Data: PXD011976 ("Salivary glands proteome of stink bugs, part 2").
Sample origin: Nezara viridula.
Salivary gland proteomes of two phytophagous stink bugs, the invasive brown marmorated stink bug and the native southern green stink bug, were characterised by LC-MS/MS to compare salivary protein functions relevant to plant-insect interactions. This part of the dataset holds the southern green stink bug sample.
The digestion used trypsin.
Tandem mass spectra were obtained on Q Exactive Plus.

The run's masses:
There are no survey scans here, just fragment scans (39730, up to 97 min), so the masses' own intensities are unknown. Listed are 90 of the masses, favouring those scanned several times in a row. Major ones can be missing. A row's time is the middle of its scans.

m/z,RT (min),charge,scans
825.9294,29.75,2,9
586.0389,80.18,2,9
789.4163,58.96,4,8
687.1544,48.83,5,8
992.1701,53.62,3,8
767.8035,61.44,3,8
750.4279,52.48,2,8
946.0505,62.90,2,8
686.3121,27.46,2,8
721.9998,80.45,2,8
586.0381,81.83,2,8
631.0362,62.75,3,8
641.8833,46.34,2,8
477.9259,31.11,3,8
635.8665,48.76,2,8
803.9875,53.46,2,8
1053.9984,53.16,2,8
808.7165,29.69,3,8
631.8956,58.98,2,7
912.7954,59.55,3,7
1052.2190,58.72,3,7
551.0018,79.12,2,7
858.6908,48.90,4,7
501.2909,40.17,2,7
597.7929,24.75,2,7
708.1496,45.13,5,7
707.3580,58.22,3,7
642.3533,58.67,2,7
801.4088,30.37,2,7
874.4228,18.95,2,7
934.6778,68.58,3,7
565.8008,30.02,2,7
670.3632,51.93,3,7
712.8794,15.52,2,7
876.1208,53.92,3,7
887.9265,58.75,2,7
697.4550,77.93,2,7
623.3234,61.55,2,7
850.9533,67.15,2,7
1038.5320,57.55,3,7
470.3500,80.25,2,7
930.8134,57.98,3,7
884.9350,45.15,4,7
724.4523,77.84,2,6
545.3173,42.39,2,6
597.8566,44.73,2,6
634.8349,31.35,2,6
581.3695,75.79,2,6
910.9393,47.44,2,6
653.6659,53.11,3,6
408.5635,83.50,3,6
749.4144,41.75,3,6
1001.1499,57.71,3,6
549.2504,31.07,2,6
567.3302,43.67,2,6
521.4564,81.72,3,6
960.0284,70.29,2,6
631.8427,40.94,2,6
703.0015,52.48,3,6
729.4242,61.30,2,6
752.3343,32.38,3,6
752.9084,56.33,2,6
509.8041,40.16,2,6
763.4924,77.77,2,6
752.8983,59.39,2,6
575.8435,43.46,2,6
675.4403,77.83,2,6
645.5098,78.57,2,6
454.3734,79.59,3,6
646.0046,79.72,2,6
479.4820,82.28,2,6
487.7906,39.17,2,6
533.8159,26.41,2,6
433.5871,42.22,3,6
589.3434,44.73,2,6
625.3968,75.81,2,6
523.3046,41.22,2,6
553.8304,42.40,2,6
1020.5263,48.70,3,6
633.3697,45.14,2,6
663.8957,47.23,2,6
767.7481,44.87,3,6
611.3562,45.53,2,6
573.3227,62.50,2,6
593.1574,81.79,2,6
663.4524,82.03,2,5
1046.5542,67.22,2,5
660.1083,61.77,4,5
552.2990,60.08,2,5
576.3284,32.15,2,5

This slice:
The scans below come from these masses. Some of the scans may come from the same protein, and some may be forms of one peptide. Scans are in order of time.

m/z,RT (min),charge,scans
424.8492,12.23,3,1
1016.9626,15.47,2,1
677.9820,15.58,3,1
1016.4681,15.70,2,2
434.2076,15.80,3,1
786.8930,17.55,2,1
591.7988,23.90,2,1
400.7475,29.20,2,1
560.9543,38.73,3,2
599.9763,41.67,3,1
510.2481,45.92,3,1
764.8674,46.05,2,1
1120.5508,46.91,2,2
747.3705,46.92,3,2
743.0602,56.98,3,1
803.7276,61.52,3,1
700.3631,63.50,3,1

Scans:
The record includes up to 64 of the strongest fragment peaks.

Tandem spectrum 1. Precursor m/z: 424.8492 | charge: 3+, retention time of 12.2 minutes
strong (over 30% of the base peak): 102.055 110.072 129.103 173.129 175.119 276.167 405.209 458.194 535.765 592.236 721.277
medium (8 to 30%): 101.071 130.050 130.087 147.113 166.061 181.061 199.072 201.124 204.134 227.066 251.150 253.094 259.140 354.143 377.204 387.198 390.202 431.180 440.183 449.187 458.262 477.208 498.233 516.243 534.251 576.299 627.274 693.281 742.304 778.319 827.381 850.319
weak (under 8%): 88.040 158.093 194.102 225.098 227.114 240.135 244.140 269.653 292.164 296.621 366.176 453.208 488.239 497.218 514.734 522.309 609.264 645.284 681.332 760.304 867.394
Top hit: EDIHDEEETR [0.99]
Explained peaks: 175.12 -> y1, 276.17 -> y2, 405.21 -> y3, 534.25 -> y4, 778.32 -> y6, 458.19 -> y7(2+), 514.73 -> y8(2+), 158.09 -> y1-NH3, 259.14 -> y2-NH3, 387.20 -> y3-H2O, 194.10 -> y3-H2O(2+), 516.24 -> y4-H2O, 645.28 -> y5-H2O, 760.30 -> y6-H2O, 449.19 -> y7-H2O(2+), 227.07 -> b2-H2O, 477.21 -> b4-H2O, 592.24 -> b5-H2O, 296.62 -> b5-H2O(2+), 721.28 -> b6-H2O, 850.32 -> b7-H2O, 102.06 -> a1, 225.10 -> int HD-CO, 251.15 -> int IH, 253.09 -> int HD, 366.18 -> int DIH, 88.04 -> immonium D, 110.07 -> immonium H

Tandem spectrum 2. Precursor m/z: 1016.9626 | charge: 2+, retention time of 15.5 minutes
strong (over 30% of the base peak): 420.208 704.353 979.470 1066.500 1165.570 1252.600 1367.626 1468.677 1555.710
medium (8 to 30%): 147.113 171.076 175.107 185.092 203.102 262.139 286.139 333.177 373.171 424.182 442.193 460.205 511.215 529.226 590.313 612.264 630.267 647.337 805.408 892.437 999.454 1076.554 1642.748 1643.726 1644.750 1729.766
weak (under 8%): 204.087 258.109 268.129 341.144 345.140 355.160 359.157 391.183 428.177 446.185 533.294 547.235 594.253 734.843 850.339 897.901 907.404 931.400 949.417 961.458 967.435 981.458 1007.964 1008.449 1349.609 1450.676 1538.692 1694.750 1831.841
Top hit: TTTSSSTN[+0.9840]SVSSSTGGGLSADK [0.99]
Explained peaks: 147.11 -> y1, 262.14 -> y2, 333.18 -> y3, 420.21 -> y4, 533.29 -> y5, 590.31 -> y6, 647.34 -> y7, 704.35 -> y8, 805.41 -> y9, 892.44 -> y10, 979.47 -> y11, 1066.50 -> y12, 1165.57 -> y13, 1252.60 -> y14, 1367.63 -> y15, 1468.68 -> y16, 734.84 -> y16(2+), 1555.71 -> y17, 1642.75 -> y18, 1729.77 -> y19, 203.10 -> b2, 391.18 -> b4, 961.46 -> y11-H2O, 1349.61 -> y15-H2O, 1450.68 -> y16-H2O, 1538.69 -> y17-NH3, 907.40 -> y20-NH3(2+), 185.09 -> b2-H2O, 286.14 -> b3-H2O, 373.17 -> b4-H2O, 460.21 -> b5-H2O, 547.24 -> b6-H2O, 850.34 -> b9-H2O, 949.42 -> b10-H2O, 175.11 -> a2, 1007.96 -> precursor-H2O(2+), 1008.45 -> precursor-NH3(2+)

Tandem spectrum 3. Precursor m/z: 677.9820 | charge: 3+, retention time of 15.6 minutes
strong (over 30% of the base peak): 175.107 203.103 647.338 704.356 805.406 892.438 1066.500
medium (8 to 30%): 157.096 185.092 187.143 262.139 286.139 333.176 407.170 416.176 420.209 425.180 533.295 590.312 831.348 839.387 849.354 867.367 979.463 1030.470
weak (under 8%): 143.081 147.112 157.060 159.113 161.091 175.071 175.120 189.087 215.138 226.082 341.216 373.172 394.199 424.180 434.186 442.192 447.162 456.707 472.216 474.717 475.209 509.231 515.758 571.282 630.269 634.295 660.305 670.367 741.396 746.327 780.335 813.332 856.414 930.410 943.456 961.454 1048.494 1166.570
Compared with scan 2, the neutral mass is about 0.99 Da lighter. Recurring here: that scan's y5, y6, y7, y8, y9, y10, y11 and y12.
Top hit: TTTSSSTNSVSSSTGGGLSADK [0.99]
Explained peaks: 147.11 -> y1, 262.14 -> y2, 333.18 -> y3, 420.21 -> y4, 533.30 -> y5, 590.31 -> y6, 647.34 -> y7, 704.36 -> y8, 805.41 -> y9, 892.44 -> y10, 979.46 -> y11, 1066.50 -> y12, 203.10 -> b2, 780.34 -> b8, 867.37 -> b9, 394.20 -> y9-H2O(2+), 961.45 -> y11-H2O, 1048.49 -> y12-H2O, 185.09 -> b2-H2O, 286.14 -> b3-H2O, 373.17 -> b4-H2O, 849.35 -> b9-H2O, 175.11 -> a2, 157.06 -> int SS-H2O, 161.09 -> int TS-CO, 175.07 -> int SS, 189.09 -> int TS

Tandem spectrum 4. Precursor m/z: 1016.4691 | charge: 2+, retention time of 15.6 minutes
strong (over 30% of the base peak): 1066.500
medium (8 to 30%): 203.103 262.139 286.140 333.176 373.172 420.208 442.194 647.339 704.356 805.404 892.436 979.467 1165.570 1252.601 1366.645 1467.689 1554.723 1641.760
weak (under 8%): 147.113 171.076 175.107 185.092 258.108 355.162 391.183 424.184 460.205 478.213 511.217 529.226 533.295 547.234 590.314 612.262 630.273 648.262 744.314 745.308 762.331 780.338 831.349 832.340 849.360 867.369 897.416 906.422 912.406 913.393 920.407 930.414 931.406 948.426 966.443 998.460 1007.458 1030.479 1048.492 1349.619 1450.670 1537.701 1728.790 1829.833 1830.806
Same neutral mass as scan 3, at another charge and at about the same time. Shared peaks include scan 3's y5, y6, y7, y8, y9, y10, y11 and y12.
Top hit: TTTSSSTNSVSSSTGGGLSADK [0.99]
Explained peaks: 147.11 -> y1, 262.14 -> y2, 333.18 -> y3, 420.21 -> y4, 533.30 -> y5, 590.31 -> y6, 647.34 -> y7, 704.36 -> y8, 805.40 -> y9, 892.44 -> y10, 979.47 -> y11, 1066.50 -> y12, 1165.57 -> y13, 1252.60 -> y14, 1366.65 -> y15, 1467.69 -> y16, 1554.72 -> y17, 1641.76 -> y18, 1728.79 -> y19, 1829.83 -> y20, 203.10 -> b2, 391.18 -> b4, 478.21 -> b5, 780.34 -> b8, 867.37 -> b9, 966.44 -> b10, 1048.49 -> y12-H2O, 1349.62 -> y15-NH3, 1450.67 -> y16-NH3, 1537.70 -> y17-NH3, 906.42 -> y20-H2O(2+), 185.09 -> b2-H2O, 286.14 -> b3-H2O, 373.17 -> b4-H2O, 460.21 -> b5-H2O, 547.23 -> b6-H2O, 762.33 -> b8-H2O, 849.36 -> b9-H2O, 948.43 -> b10-H2O, 175.11 -> a2, 1007.46 -> precursor-H2O(2+)

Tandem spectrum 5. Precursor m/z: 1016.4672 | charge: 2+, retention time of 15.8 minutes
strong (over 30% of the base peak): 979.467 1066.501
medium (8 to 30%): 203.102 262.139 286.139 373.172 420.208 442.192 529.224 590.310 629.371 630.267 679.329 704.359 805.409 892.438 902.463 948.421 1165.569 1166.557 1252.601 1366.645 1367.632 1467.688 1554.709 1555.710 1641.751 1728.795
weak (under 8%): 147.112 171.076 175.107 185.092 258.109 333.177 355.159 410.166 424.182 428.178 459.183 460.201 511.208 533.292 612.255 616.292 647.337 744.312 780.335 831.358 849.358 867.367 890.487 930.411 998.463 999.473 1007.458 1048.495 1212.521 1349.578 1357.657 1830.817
Same precursor as scan 4 and at about the same time. Recurring here: that scan's y12, y13, y14, y15, y16, y17, y18 and y19.
Top hit: TTTSSSTNSVSSSTGGGLSADK [0.99]
Explained peaks: 147.11 -> y1, 262.14 -> y2, 333.18 -> y3, 420.21 -> y4, 533.29 -> y5, 590.31 -> y6, 647.34 -> y7, 704.36 -> y8, 805.41 -> y9, 892.44 -> y10, 979.47 -> y11, 1066.50 -> y12, 1165.57 -> y13, 1252.60 -> y14, 1366.65 -> y15, 1467.69 -> y16, 1554.71 -> y17, 1641.75 -> y18, 1728.80 -> y19, 203.10 -> b2, 780.34 -> b8, 867.37 -> b9, 1048.50 -> y12-H2O, 185.09 -> b2-H2O, 286.14 -> b3-H2O, 373.17 -> b4-H2O, 460.20 -> b5-H2O, 849.36 -> b9-H2O, 948.42 -> b10-H2O, 175.11 -> a2, 1007.46 -> precursor-H2O(2+), 1555.71 -> y17+i

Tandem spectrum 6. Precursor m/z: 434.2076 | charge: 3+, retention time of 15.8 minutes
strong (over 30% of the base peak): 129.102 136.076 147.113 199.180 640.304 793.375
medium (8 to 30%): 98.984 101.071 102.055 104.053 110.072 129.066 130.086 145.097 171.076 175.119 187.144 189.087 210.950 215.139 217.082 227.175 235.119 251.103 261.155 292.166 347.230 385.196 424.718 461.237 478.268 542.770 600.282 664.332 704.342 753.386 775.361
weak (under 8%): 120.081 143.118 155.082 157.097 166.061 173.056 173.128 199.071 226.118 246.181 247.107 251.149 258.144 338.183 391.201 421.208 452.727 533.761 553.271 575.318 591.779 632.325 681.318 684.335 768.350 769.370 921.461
Top hit: TDYKEGEMTVK [0.99]
Explained peaks: 147.11 -> y1, 246.18 -> y2, 347.23 -> y3, 478.27 -> y4, 664.33 -> y6, 793.38 -> y7, 921.46 -> y8, 461.24 -> y8(2+), 542.77 -> y9(2+), 600.28 -> y10(2+), 217.08 -> b2, 129.10 -> y1-H2O, 130.09 -> y1-NH3, 775.36 -> y7-H2O, 452.73 -> y8-NH3(2+), 533.76 -> y9-H2O(2+), 199.07 -> b2-H2O, 189.09 -> a2, 421.21 -> int YKE, 102.06 -> immonium E, 104.05 -> immonium M, 136.08 -> immonium Y

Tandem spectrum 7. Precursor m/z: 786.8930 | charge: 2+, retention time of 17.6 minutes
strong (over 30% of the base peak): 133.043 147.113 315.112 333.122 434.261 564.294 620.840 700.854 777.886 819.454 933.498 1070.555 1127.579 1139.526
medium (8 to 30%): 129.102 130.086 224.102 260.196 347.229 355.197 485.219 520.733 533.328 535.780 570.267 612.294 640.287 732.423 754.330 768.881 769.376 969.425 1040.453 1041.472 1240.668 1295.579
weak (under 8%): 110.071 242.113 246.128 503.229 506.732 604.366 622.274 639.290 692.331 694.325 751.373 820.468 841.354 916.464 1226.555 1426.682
Top hit: ATC[+57.0215]IGHNSGAAVSSLK [0.99]
Explained peaks: 147.11 -> y1, 260.20 -> y2, 347.23 -> y3, 434.26 -> y4, 533.33 -> y5, 604.37 -> y6, 732.42 -> y8, 819.45 -> y9, 933.50 -> y10, 1070.56 -> y11, 535.78 -> y11(2+), 1127.58 -> y12, 564.29 -> y12(2+), 1240.67 -> y13, 620.84 -> y13(2+), 700.85 -> y14(2+), 751.37 -> y15(2+), 333.12 -> b3, 503.23 -> b5, 640.29 -> b6, 754.33 -> b7, 841.35 -> b8, 969.43 -> b10, 485.22 -> b10(2+), 1040.45 -> b11, 520.73 -> b11(2+), 1139.53 -> b12, 570.27 -> b12(2+), 1226.56 -> b13, 1426.68 -> b15, 129.10 -> y1-H2O, 130.09 -> y1-NH3, 916.46 -> y10-NH3, 692.33 -> y14-NH3(2+), 315.11 -> b3-H2O, 622.27 -> b6-H2O, 1295.58 -> b14-H2O, 612.29 -> a6, 777.89 -> precursor-H2O(2+), 110.07 -> immonium H, 133.04 -> immonium C(cam)

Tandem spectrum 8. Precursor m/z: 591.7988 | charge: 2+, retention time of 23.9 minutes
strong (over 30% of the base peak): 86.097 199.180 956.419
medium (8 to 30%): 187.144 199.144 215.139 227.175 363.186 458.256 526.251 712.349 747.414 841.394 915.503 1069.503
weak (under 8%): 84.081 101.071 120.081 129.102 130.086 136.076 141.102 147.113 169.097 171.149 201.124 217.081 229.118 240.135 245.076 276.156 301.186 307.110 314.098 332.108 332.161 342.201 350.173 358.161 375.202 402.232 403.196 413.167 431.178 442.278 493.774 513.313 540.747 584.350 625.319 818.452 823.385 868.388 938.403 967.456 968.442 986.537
Top hit: LLDESVYSEK [0.99]
Explained peaks: 147.11 -> y1, 276.16 -> y2, 363.19 -> y3, 526.25 -> y4, 625.32 -> y5, 712.35 -> y6, 841.39 -> y7, 956.42 -> y8, 1069.50 -> y9, 227.18 -> b2, 342.20 -> b3, 129.10 -> y1-H2O, 130.09 -> y1-NH3, 823.39 -> y7-H2O, 938.40 -> y8-H2O, 199.18 -> a2, 201.12 -> int LD-CO, 217.08 -> int ES, 229.12 -> int LD, 245.08 -> int DE, 314.10 -> int DES-H2O, 332.11 -> int DES, 332.16 -> int SVY-H2O, 350.17 -> int SVY, 358.16 -> int LDE, 431.18 -> int DESV, 84.08 -> immonium K-NH3, 86.10 -> immonium L/I, 136.08 -> immonium Y

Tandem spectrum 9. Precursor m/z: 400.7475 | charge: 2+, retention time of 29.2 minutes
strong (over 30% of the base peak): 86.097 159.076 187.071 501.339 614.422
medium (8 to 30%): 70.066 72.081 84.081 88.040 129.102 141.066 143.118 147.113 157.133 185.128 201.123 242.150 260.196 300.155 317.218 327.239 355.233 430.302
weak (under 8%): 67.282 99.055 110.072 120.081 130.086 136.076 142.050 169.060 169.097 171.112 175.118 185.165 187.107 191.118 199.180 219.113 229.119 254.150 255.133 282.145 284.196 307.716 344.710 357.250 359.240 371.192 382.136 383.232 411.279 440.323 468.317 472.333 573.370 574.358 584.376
Top hit: DALALGIK [0.99]
Explained peaks: 147.11 -> y1, 260.20 -> y2, 317.22 -> y3, 430.30 -> y4, 501.34 -> y5, 614.42 -> y6, 307.72 -> y6(2+), 187.07 -> b2, 300.16 -> b3, 371.19 -> b4, 129.10 -> y1-H2O, 130.09 -> y1-NH3, 169.06 -> b2-H2O, 282.15 -> b3-H2O, 88.04 -> a1, 159.08 -> a2, 143.12 -> int LG-CO, 157.13 -> int AL-CO, 171.11 -> int LG, 185.13 -> int AL, 242.15 -> int ALG, 284.20 -> int LGI, 355.23 -> int LALG, 84.08 -> immonium K-NH3, 86.10 -> immonium L/I

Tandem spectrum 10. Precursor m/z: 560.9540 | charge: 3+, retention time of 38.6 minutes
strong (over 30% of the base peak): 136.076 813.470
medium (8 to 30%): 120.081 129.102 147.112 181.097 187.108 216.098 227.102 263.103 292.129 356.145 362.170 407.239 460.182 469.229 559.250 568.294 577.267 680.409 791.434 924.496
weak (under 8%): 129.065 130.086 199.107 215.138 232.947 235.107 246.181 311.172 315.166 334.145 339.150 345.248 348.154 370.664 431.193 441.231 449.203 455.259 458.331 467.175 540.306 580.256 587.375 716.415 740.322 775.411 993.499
Top hit: FDVSQYQPEEIVVK [0.99]
Explained peaks: 147.11 -> y1, 246.18 -> y2, 345.25 -> y3, 458.33 -> y4, 587.38 -> y5, 716.42 -> y6, 813.47 -> y7, 407.24 -> y7(2+), 263.10 -> b2, 362.17 -> b3, 449.20 -> b4, 577.27 -> b5, 740.32 -> b6, 129.10 -> y1-H2O, 130.09 -> y1-NH3, 924.50 -> y8-NH3, 431.19 -> b4-H2O, 559.25 -> b5-H2O, 235.11 -> a2, 187.11 -> int VS, 199.11 -> int PE-CO, 216.10 -> int SQ, 227.10 -> int PE, 292.13 -> int QY, 315.17 -> int VSQ, 356.15 -> int PEE, 469.23 -> int PEEI, 568.29 -> int PEEIV, 120.08 -> immonium F, 136.08 -> immonium Y

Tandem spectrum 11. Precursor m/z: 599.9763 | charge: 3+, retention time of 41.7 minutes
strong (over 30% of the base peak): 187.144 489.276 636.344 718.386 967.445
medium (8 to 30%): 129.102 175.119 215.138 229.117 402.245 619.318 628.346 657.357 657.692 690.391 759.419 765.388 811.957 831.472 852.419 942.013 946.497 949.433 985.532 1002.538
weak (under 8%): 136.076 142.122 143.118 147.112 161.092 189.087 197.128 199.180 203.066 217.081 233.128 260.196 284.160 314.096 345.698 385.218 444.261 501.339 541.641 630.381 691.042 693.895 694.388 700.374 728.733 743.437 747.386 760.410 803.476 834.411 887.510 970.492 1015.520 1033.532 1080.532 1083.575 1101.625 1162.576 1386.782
Top hit: LRDFSVIDSEFSNIR [0.99]
Explained peaks: 175.12 -> y1, 402.25 -> y3, 489.28 -> y4, 636.34 -> y5, 765.39 -> y6, 852.42 -> y7, 967.45 -> y8, 1080.53 -> y9, 385.22 -> b3, 619.32 -> b5, 718.39 -> b6, 831.47 -> b7, 946.50 -> b8, 1033.53 -> b9, 1162.58 -> b10, 834.41 -> y7-H2O, 949.43 -> y8-H2O, 700.37 -> b6-H2O, 1015.52 -> b9-H2O, 690.39 -> a6, 803.48 -> a7, 189.09 -> int SE-CO, 203.07 -> int DS, 217.08 -> int SE, 229.12 -> int ID
Apparently also in the isolation window: TLLTSPYHVTALVDKEEIQLK, charge 4, m/z 600.34; its peaks: 147.11 -> y1, 215.14 -> b2, 260.20 -> y2, 501.34 -> y4, 630.38 -> y5, 759.42 -> y6, 1002.54 -> y8, 1386.78 -> y12

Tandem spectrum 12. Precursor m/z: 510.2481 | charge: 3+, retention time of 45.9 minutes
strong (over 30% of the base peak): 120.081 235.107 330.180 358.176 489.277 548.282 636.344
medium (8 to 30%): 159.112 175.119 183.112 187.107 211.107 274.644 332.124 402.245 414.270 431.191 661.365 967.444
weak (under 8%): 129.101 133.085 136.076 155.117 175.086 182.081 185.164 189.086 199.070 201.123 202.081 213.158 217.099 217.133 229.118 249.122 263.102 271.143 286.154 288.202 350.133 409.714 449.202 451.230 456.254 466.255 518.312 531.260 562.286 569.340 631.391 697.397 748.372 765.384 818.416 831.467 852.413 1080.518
Compared with scan 11, the neutral mass is about 269.18 Da lighter. The peaks in common include scan 11's y1, y3, y4, y5, y6, y7, y8 and y9. Moved by the same mass: scan 11's b5 to 350.13 (b3 here), b6 to 449.20 (b4 here), b7 to 562.29 (b5 here).
Top hit: DFSVIDSEFSNIR [0.99]
Explained peaks: 175.12 -> y1, 288.20 -> y2, 402.25 -> y3, 489.28 -> y4, 636.34 -> y5, 765.38 -> y6, 852.41 -> y7, 967.44 -> y8, 1080.52 -> y9, 263.10 -> b2, 350.13 -> b3, 449.20 -> b4, 562.29 -> b5, 332.12 -> b3-H2O, 431.19 -> b4-H2O, 235.11 -> a2, 159.11 -> int SV-CO, 185.16 -> int VI-CO, 187.11 -> int SV, 201.12 -> int ID-CO, 202.08 -> int SN, 213.16 -> int VI, 229.12 -> int ID, 120.08 -> immonium F

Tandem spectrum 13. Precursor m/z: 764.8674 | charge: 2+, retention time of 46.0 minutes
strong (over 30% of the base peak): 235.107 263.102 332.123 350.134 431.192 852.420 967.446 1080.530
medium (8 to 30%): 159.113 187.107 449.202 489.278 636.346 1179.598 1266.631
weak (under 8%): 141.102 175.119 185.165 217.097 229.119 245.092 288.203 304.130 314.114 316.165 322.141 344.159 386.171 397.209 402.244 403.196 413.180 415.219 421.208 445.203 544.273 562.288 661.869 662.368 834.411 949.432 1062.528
Same neutral mass as scan 12, at another charge and at about the same time. Recurring here: scan 12's y1, y2, y3, y4, y5, y7, y8 and y9.
Top hit: DFSVIDSEFSNIR [0.99]
Explained peaks: 175.12 -> y1, 288.20 -> y2, 402.24 -> y3, 489.28 -> y4, 636.35 -> y5, 852.42 -> y7, 967.45 -> y8, 1080.53 -> y9, 1179.60 -> y10, 1266.63 -> y11, 263.10 -> b2, 350.13 -> b3, 449.20 -> b4, 562.29 -> b5, 834.41 -> y7-H2O, 949.43 -> y8-H2O, 1062.53 -> y9-H2O, 245.09 -> b2-H2O, 332.12 -> b3-H2O, 431.19 -> b4-H2O, 544.27 -> b5-H2O, 235.11 -> a2, 322.14 -> a3, 421.21 -> a4, 159.11 -> int SV-CO, 187.11 -> int SV, 229.12 -> int ID, 415.22 -> int SVID

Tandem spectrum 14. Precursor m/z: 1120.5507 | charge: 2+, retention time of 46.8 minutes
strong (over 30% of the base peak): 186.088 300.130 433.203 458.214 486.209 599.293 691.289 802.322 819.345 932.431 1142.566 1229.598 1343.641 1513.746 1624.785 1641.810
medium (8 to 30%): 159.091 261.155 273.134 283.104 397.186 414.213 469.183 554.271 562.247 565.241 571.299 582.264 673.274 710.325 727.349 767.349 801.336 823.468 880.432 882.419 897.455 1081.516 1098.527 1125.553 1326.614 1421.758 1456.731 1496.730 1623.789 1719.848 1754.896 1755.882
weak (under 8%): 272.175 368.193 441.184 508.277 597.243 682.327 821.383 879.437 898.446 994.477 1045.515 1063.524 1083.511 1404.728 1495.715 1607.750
Top hit: GQNWLQGLNSPLIQEEGDNK [0.99]
Explained peaks: 261.16 -> y2, 433.20 -> y4, 562.25 -> y5, 691.29 -> y6, 819.35 -> y7, 932.43 -> y8, 1045.52 -> y9, 1142.57 -> y10, 1229.60 -> y11, 1343.64 -> y12, 1456.73 -> y13, 1513.75 -> y14, 1641.81 -> y15, 1754.90 -> y16, 186.09 -> b2, 300.13 -> b3, 486.21 -> b4, 599.29 -> b5, 727.35 -> b6, 897.46 -> b8, 1098.53 -> b10, 1421.76 -> b13, 673.27 -> y6-H2O, 801.34 -> y7-H2O, 802.32 -> y7-NH3, 1326.61 -> y12-NH3, 1496.73 -> y14-NH3, 1623.79 -> y15-H2O, 1624.79 -> y15-NH3, 283.10 -> b3-NH3, 469.18 -> b4-NH3, 582.26 -> b5-NH3, 710.33 -> b6-NH3, 767.35 -> b7-NH3, 879.44 -> b8-H2O, 880.43 -> b8-NH3, 994.48 -> b9-NH3, 1404.73 -> b13-NH3, 458.21 -> a4, 571.30 -> a5, 414.21 -> int NWL, 159.09 -> immonium W

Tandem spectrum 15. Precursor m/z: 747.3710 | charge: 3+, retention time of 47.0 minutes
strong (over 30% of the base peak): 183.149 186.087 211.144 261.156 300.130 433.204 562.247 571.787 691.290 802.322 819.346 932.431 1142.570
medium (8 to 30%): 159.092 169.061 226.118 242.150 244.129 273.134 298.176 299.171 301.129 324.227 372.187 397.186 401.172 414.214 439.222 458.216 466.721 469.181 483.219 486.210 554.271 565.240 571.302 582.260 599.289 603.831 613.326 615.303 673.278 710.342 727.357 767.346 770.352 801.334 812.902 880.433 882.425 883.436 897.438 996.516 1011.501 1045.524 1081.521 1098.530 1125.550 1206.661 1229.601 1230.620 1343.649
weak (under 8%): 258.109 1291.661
Same neutral mass as scan 14, in a different charge state and at about the same time. Shared peaks include scan 14's y5, y6, y7, y8, y9, y10, y11 and y12.
Top hit: GQNWLQGLNSPLIQEEGDNK [0.99]
Explained peaks: 261.16 -> y2, 433.20 -> y4, 562.25 -> y5, 691.29 -> y6, 819.35 -> y7, 932.43 -> y8, 466.72 -> y8(2+), 1045.52 -> y9, 1142.57 -> y10, 571.79 -> y10(2+), 1229.60 -> y11, 615.30 -> y11(2+), 1343.65 -> y12, 186.09 -> b2, 300.13 -> b3, 486.21 -> b4, 599.29 -> b5, 727.36 -> b6, 1011.50 -> b9, 1098.53 -> b10, 244.13 -> y2-NH3, 673.28 -> y6-H2O, 801.33 -> y7-H2O, 802.32 -> y7-NH3, 401.17 -> y7-H2O(2+), 1125.55 -> y10-NH3, 812.90 -> y15-NH3(2+), 169.06 -> b2-NH3, 469.18 -> b4-NH3, 767.35 -> b7-NH3, 880.43 -> b8-NH3, 458.22 -> a4, 571.30 -> a5, 183.15 -> int PL-CO, 211.14 -> int PL, 242.15 -> int LQ, 258.11 -> int QE, 273.13 -> int NW-CO, 298.18 -> int SPL, 299.17 -> int LQG, 301.13 -> int NW, 324.23 -> int PLI, 372.19 -> int GLNS, 414.21 -> int NWL, 159.09 -> immonium W

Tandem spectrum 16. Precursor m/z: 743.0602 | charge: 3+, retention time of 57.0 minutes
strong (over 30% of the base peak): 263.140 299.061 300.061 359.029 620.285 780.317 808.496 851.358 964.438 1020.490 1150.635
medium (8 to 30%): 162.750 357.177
Top hit: KVQPLEIVQDLLAC[+57.0215]GGETEK [0.90]
Explained peaks: 620.29 -> y6, 780.32 -> y7, 851.36 -> y8, 964.44 -> y9, 808.50 -> b7, 1150.64 -> b10, 357.18 -> int QDL

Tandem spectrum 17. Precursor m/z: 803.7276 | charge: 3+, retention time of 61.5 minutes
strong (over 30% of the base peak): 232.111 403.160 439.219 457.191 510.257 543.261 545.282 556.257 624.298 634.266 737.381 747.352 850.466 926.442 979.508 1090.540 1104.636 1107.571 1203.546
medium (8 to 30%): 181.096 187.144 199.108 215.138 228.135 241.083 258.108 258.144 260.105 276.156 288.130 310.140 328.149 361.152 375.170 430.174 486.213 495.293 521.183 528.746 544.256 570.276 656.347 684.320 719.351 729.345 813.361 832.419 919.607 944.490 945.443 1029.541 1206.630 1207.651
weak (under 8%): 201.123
Top hit: C[+57.0215]VTC[+57.0215]ILPTEEVQELINAYEK [0.99]
Explained peaks: 276.16 -> y2, 439.22 -> y3, 510.26 -> y4, 624.30 -> y5, 737.38 -> y6, 850.47 -> y7, 979.51 -> y8, 1107.57 -> y9, 1206.63 -> y10, 260.11 -> b2, 361.15 -> b3, 521.18 -> b4, 634.27 -> b5, 747.35 -> b6, 945.44 -> b8, 1203.55 -> b10, 258.14 -> y2-H2O, 1090.54 -> y9-NH3, 545.28 -> y9-H2O(2+), 729.35 -> b6-H2O, 232.11 -> a2, 181.10 -> int PT-H2O, 199.11 -> int PT, 201.12 -> int VT, 228.14 -> int VQ, 258.11 -> int QE, 310.14 -> int PTE-H2O, 328.15 -> int PTE, 375.17 -> int TC[+57.0215]I, 457.19 -> int PTEE, 556.26 -> int PTEEV, 684.32 -> int PTEEVQ

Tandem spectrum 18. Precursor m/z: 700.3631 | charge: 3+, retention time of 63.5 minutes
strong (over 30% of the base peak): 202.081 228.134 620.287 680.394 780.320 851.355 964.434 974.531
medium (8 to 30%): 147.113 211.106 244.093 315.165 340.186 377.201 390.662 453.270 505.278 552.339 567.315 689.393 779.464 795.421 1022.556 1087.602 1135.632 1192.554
Relative to scan 16, the neutral mass is about 128.09 Da lighter. The peaks in common include scan 16's y6, y7, y8 and y9. Moved by the same mass: that scan's b7 to 680.39 (b6 here), b10 to 1022.56 (b9 here).
Top hit: VQPLEIVQDLLAC[+57.0215]GGETEK [0.99]
Explained peaks: 147.11 -> y1, 377.20 -> y3, 620.29 -> y6, 780.32 -> y7, 390.66 -> y7(2+), 851.36 -> y8, 964.43 -> y9, 1192.55 -> y11, 228.13 -> b2, 567.32 -> b5, 680.39 -> b6, 779.46 -> b7, 1022.56 -> b9, 1135.63 -> b10, 211.11 -> b2-NH3, 244.09 -> int QD, 340.19 -> int PLE, 453.27 -> int PLEI, 552.34 -> int PLEIV

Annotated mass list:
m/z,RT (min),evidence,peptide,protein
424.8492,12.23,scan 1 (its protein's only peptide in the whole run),EDIHDEEETR,Pinin/SDK/MemA protein domain-containing protein (A0A9P0H5E9) (rests on one peptide)
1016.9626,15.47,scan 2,TTTSSSTN[+0.9840]SVSSSTGGGLSADK,SHSP domain-containing protein (A0A9P0EHG6)
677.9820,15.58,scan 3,TTTSSSTNSVSSSTGGGLSADK,SHSP domain-containing protein (A0A9P0EHG6)
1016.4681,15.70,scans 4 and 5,TTTSSSTNSVSSSTGGGLSADK,SHSP domain-containing protein (A0A9P0EHG6)
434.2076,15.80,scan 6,TDYKEGEMTVK,Proteasome subunit alpha type (A0A9P0H5R1)
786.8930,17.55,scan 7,ATC[+57.0215]IGHNSGAAVSSLK,Proteasome subunit alpha type (A0A9P0H5R1)
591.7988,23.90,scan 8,LLDESVYSEK,Proteasome subunit alpha type (A0A9P0H5R1)
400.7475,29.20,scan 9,DALALGIK,Proteasome subunit alpha type (A0A9P0H5R1)
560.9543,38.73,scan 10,FDVSQYQPEEIVVK,SHSP domain-containing protein (A0A9P0EHG6)
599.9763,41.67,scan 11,LRDFSVIDSEFSNIR,SHSP domain-containing protein (A0A9P0EHG6)
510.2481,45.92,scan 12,DFSVIDSEFSNIR,SHSP domain-containing protein (A0A9P0EHG6)
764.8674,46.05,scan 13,DFSVIDSEFSNIR,SHSP domain-containing protein (A0A9P0EHG6)
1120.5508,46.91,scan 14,GQNWLQGLNSPLIQEEGDNK,SHSP domain-containing protein (A0A9P0EHG6)
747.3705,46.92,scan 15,GQNWLQGLNSPLIQEEGDNK,SHSP domain-containing protein (A0A9P0EHG6)
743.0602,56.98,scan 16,KVQPLEIVQDLLAC[+57.0215]GGETEK,NF-kappa-B-repressing factor (A0A9P0HI53)
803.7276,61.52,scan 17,C[+57.0215]VTC[+57.0215]ILPTEEVQELINAYEK,Proteasome subunit alpha type (A0A9P0H5R1)
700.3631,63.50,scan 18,VQPLEIVQDLLAC[+57.0215]GGETEK,NF-kappa-B-repressing factor (A0A9P0HI53)

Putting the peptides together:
- Scans 2, 3, 4, 5, 10, 11, 12, 13, 14 and 15: 5 peptides of SHSP domain-containing protein (NEZAVI_LOCUS4664, A0A9P0EHG6). These scans cover residues 14-28, 59-100 and 106-119 of its 190 residues.
- Scans 6, 7, 8, 9 and 17: 5 peptides of Proteasome subunit alpha type (NEZAVI_LOCUS6118, A0A9P0H5R1). These scans cover residues 55-64, 161-195 and 223-242 of its 258 residues.
- Scans 16 and 18: 2 peptides of NF-kappa-B-repressing factor (NEZAVI_LOCUS11196, A0A9P0HI53). These scans cover residues 516-535 of its 546 residues.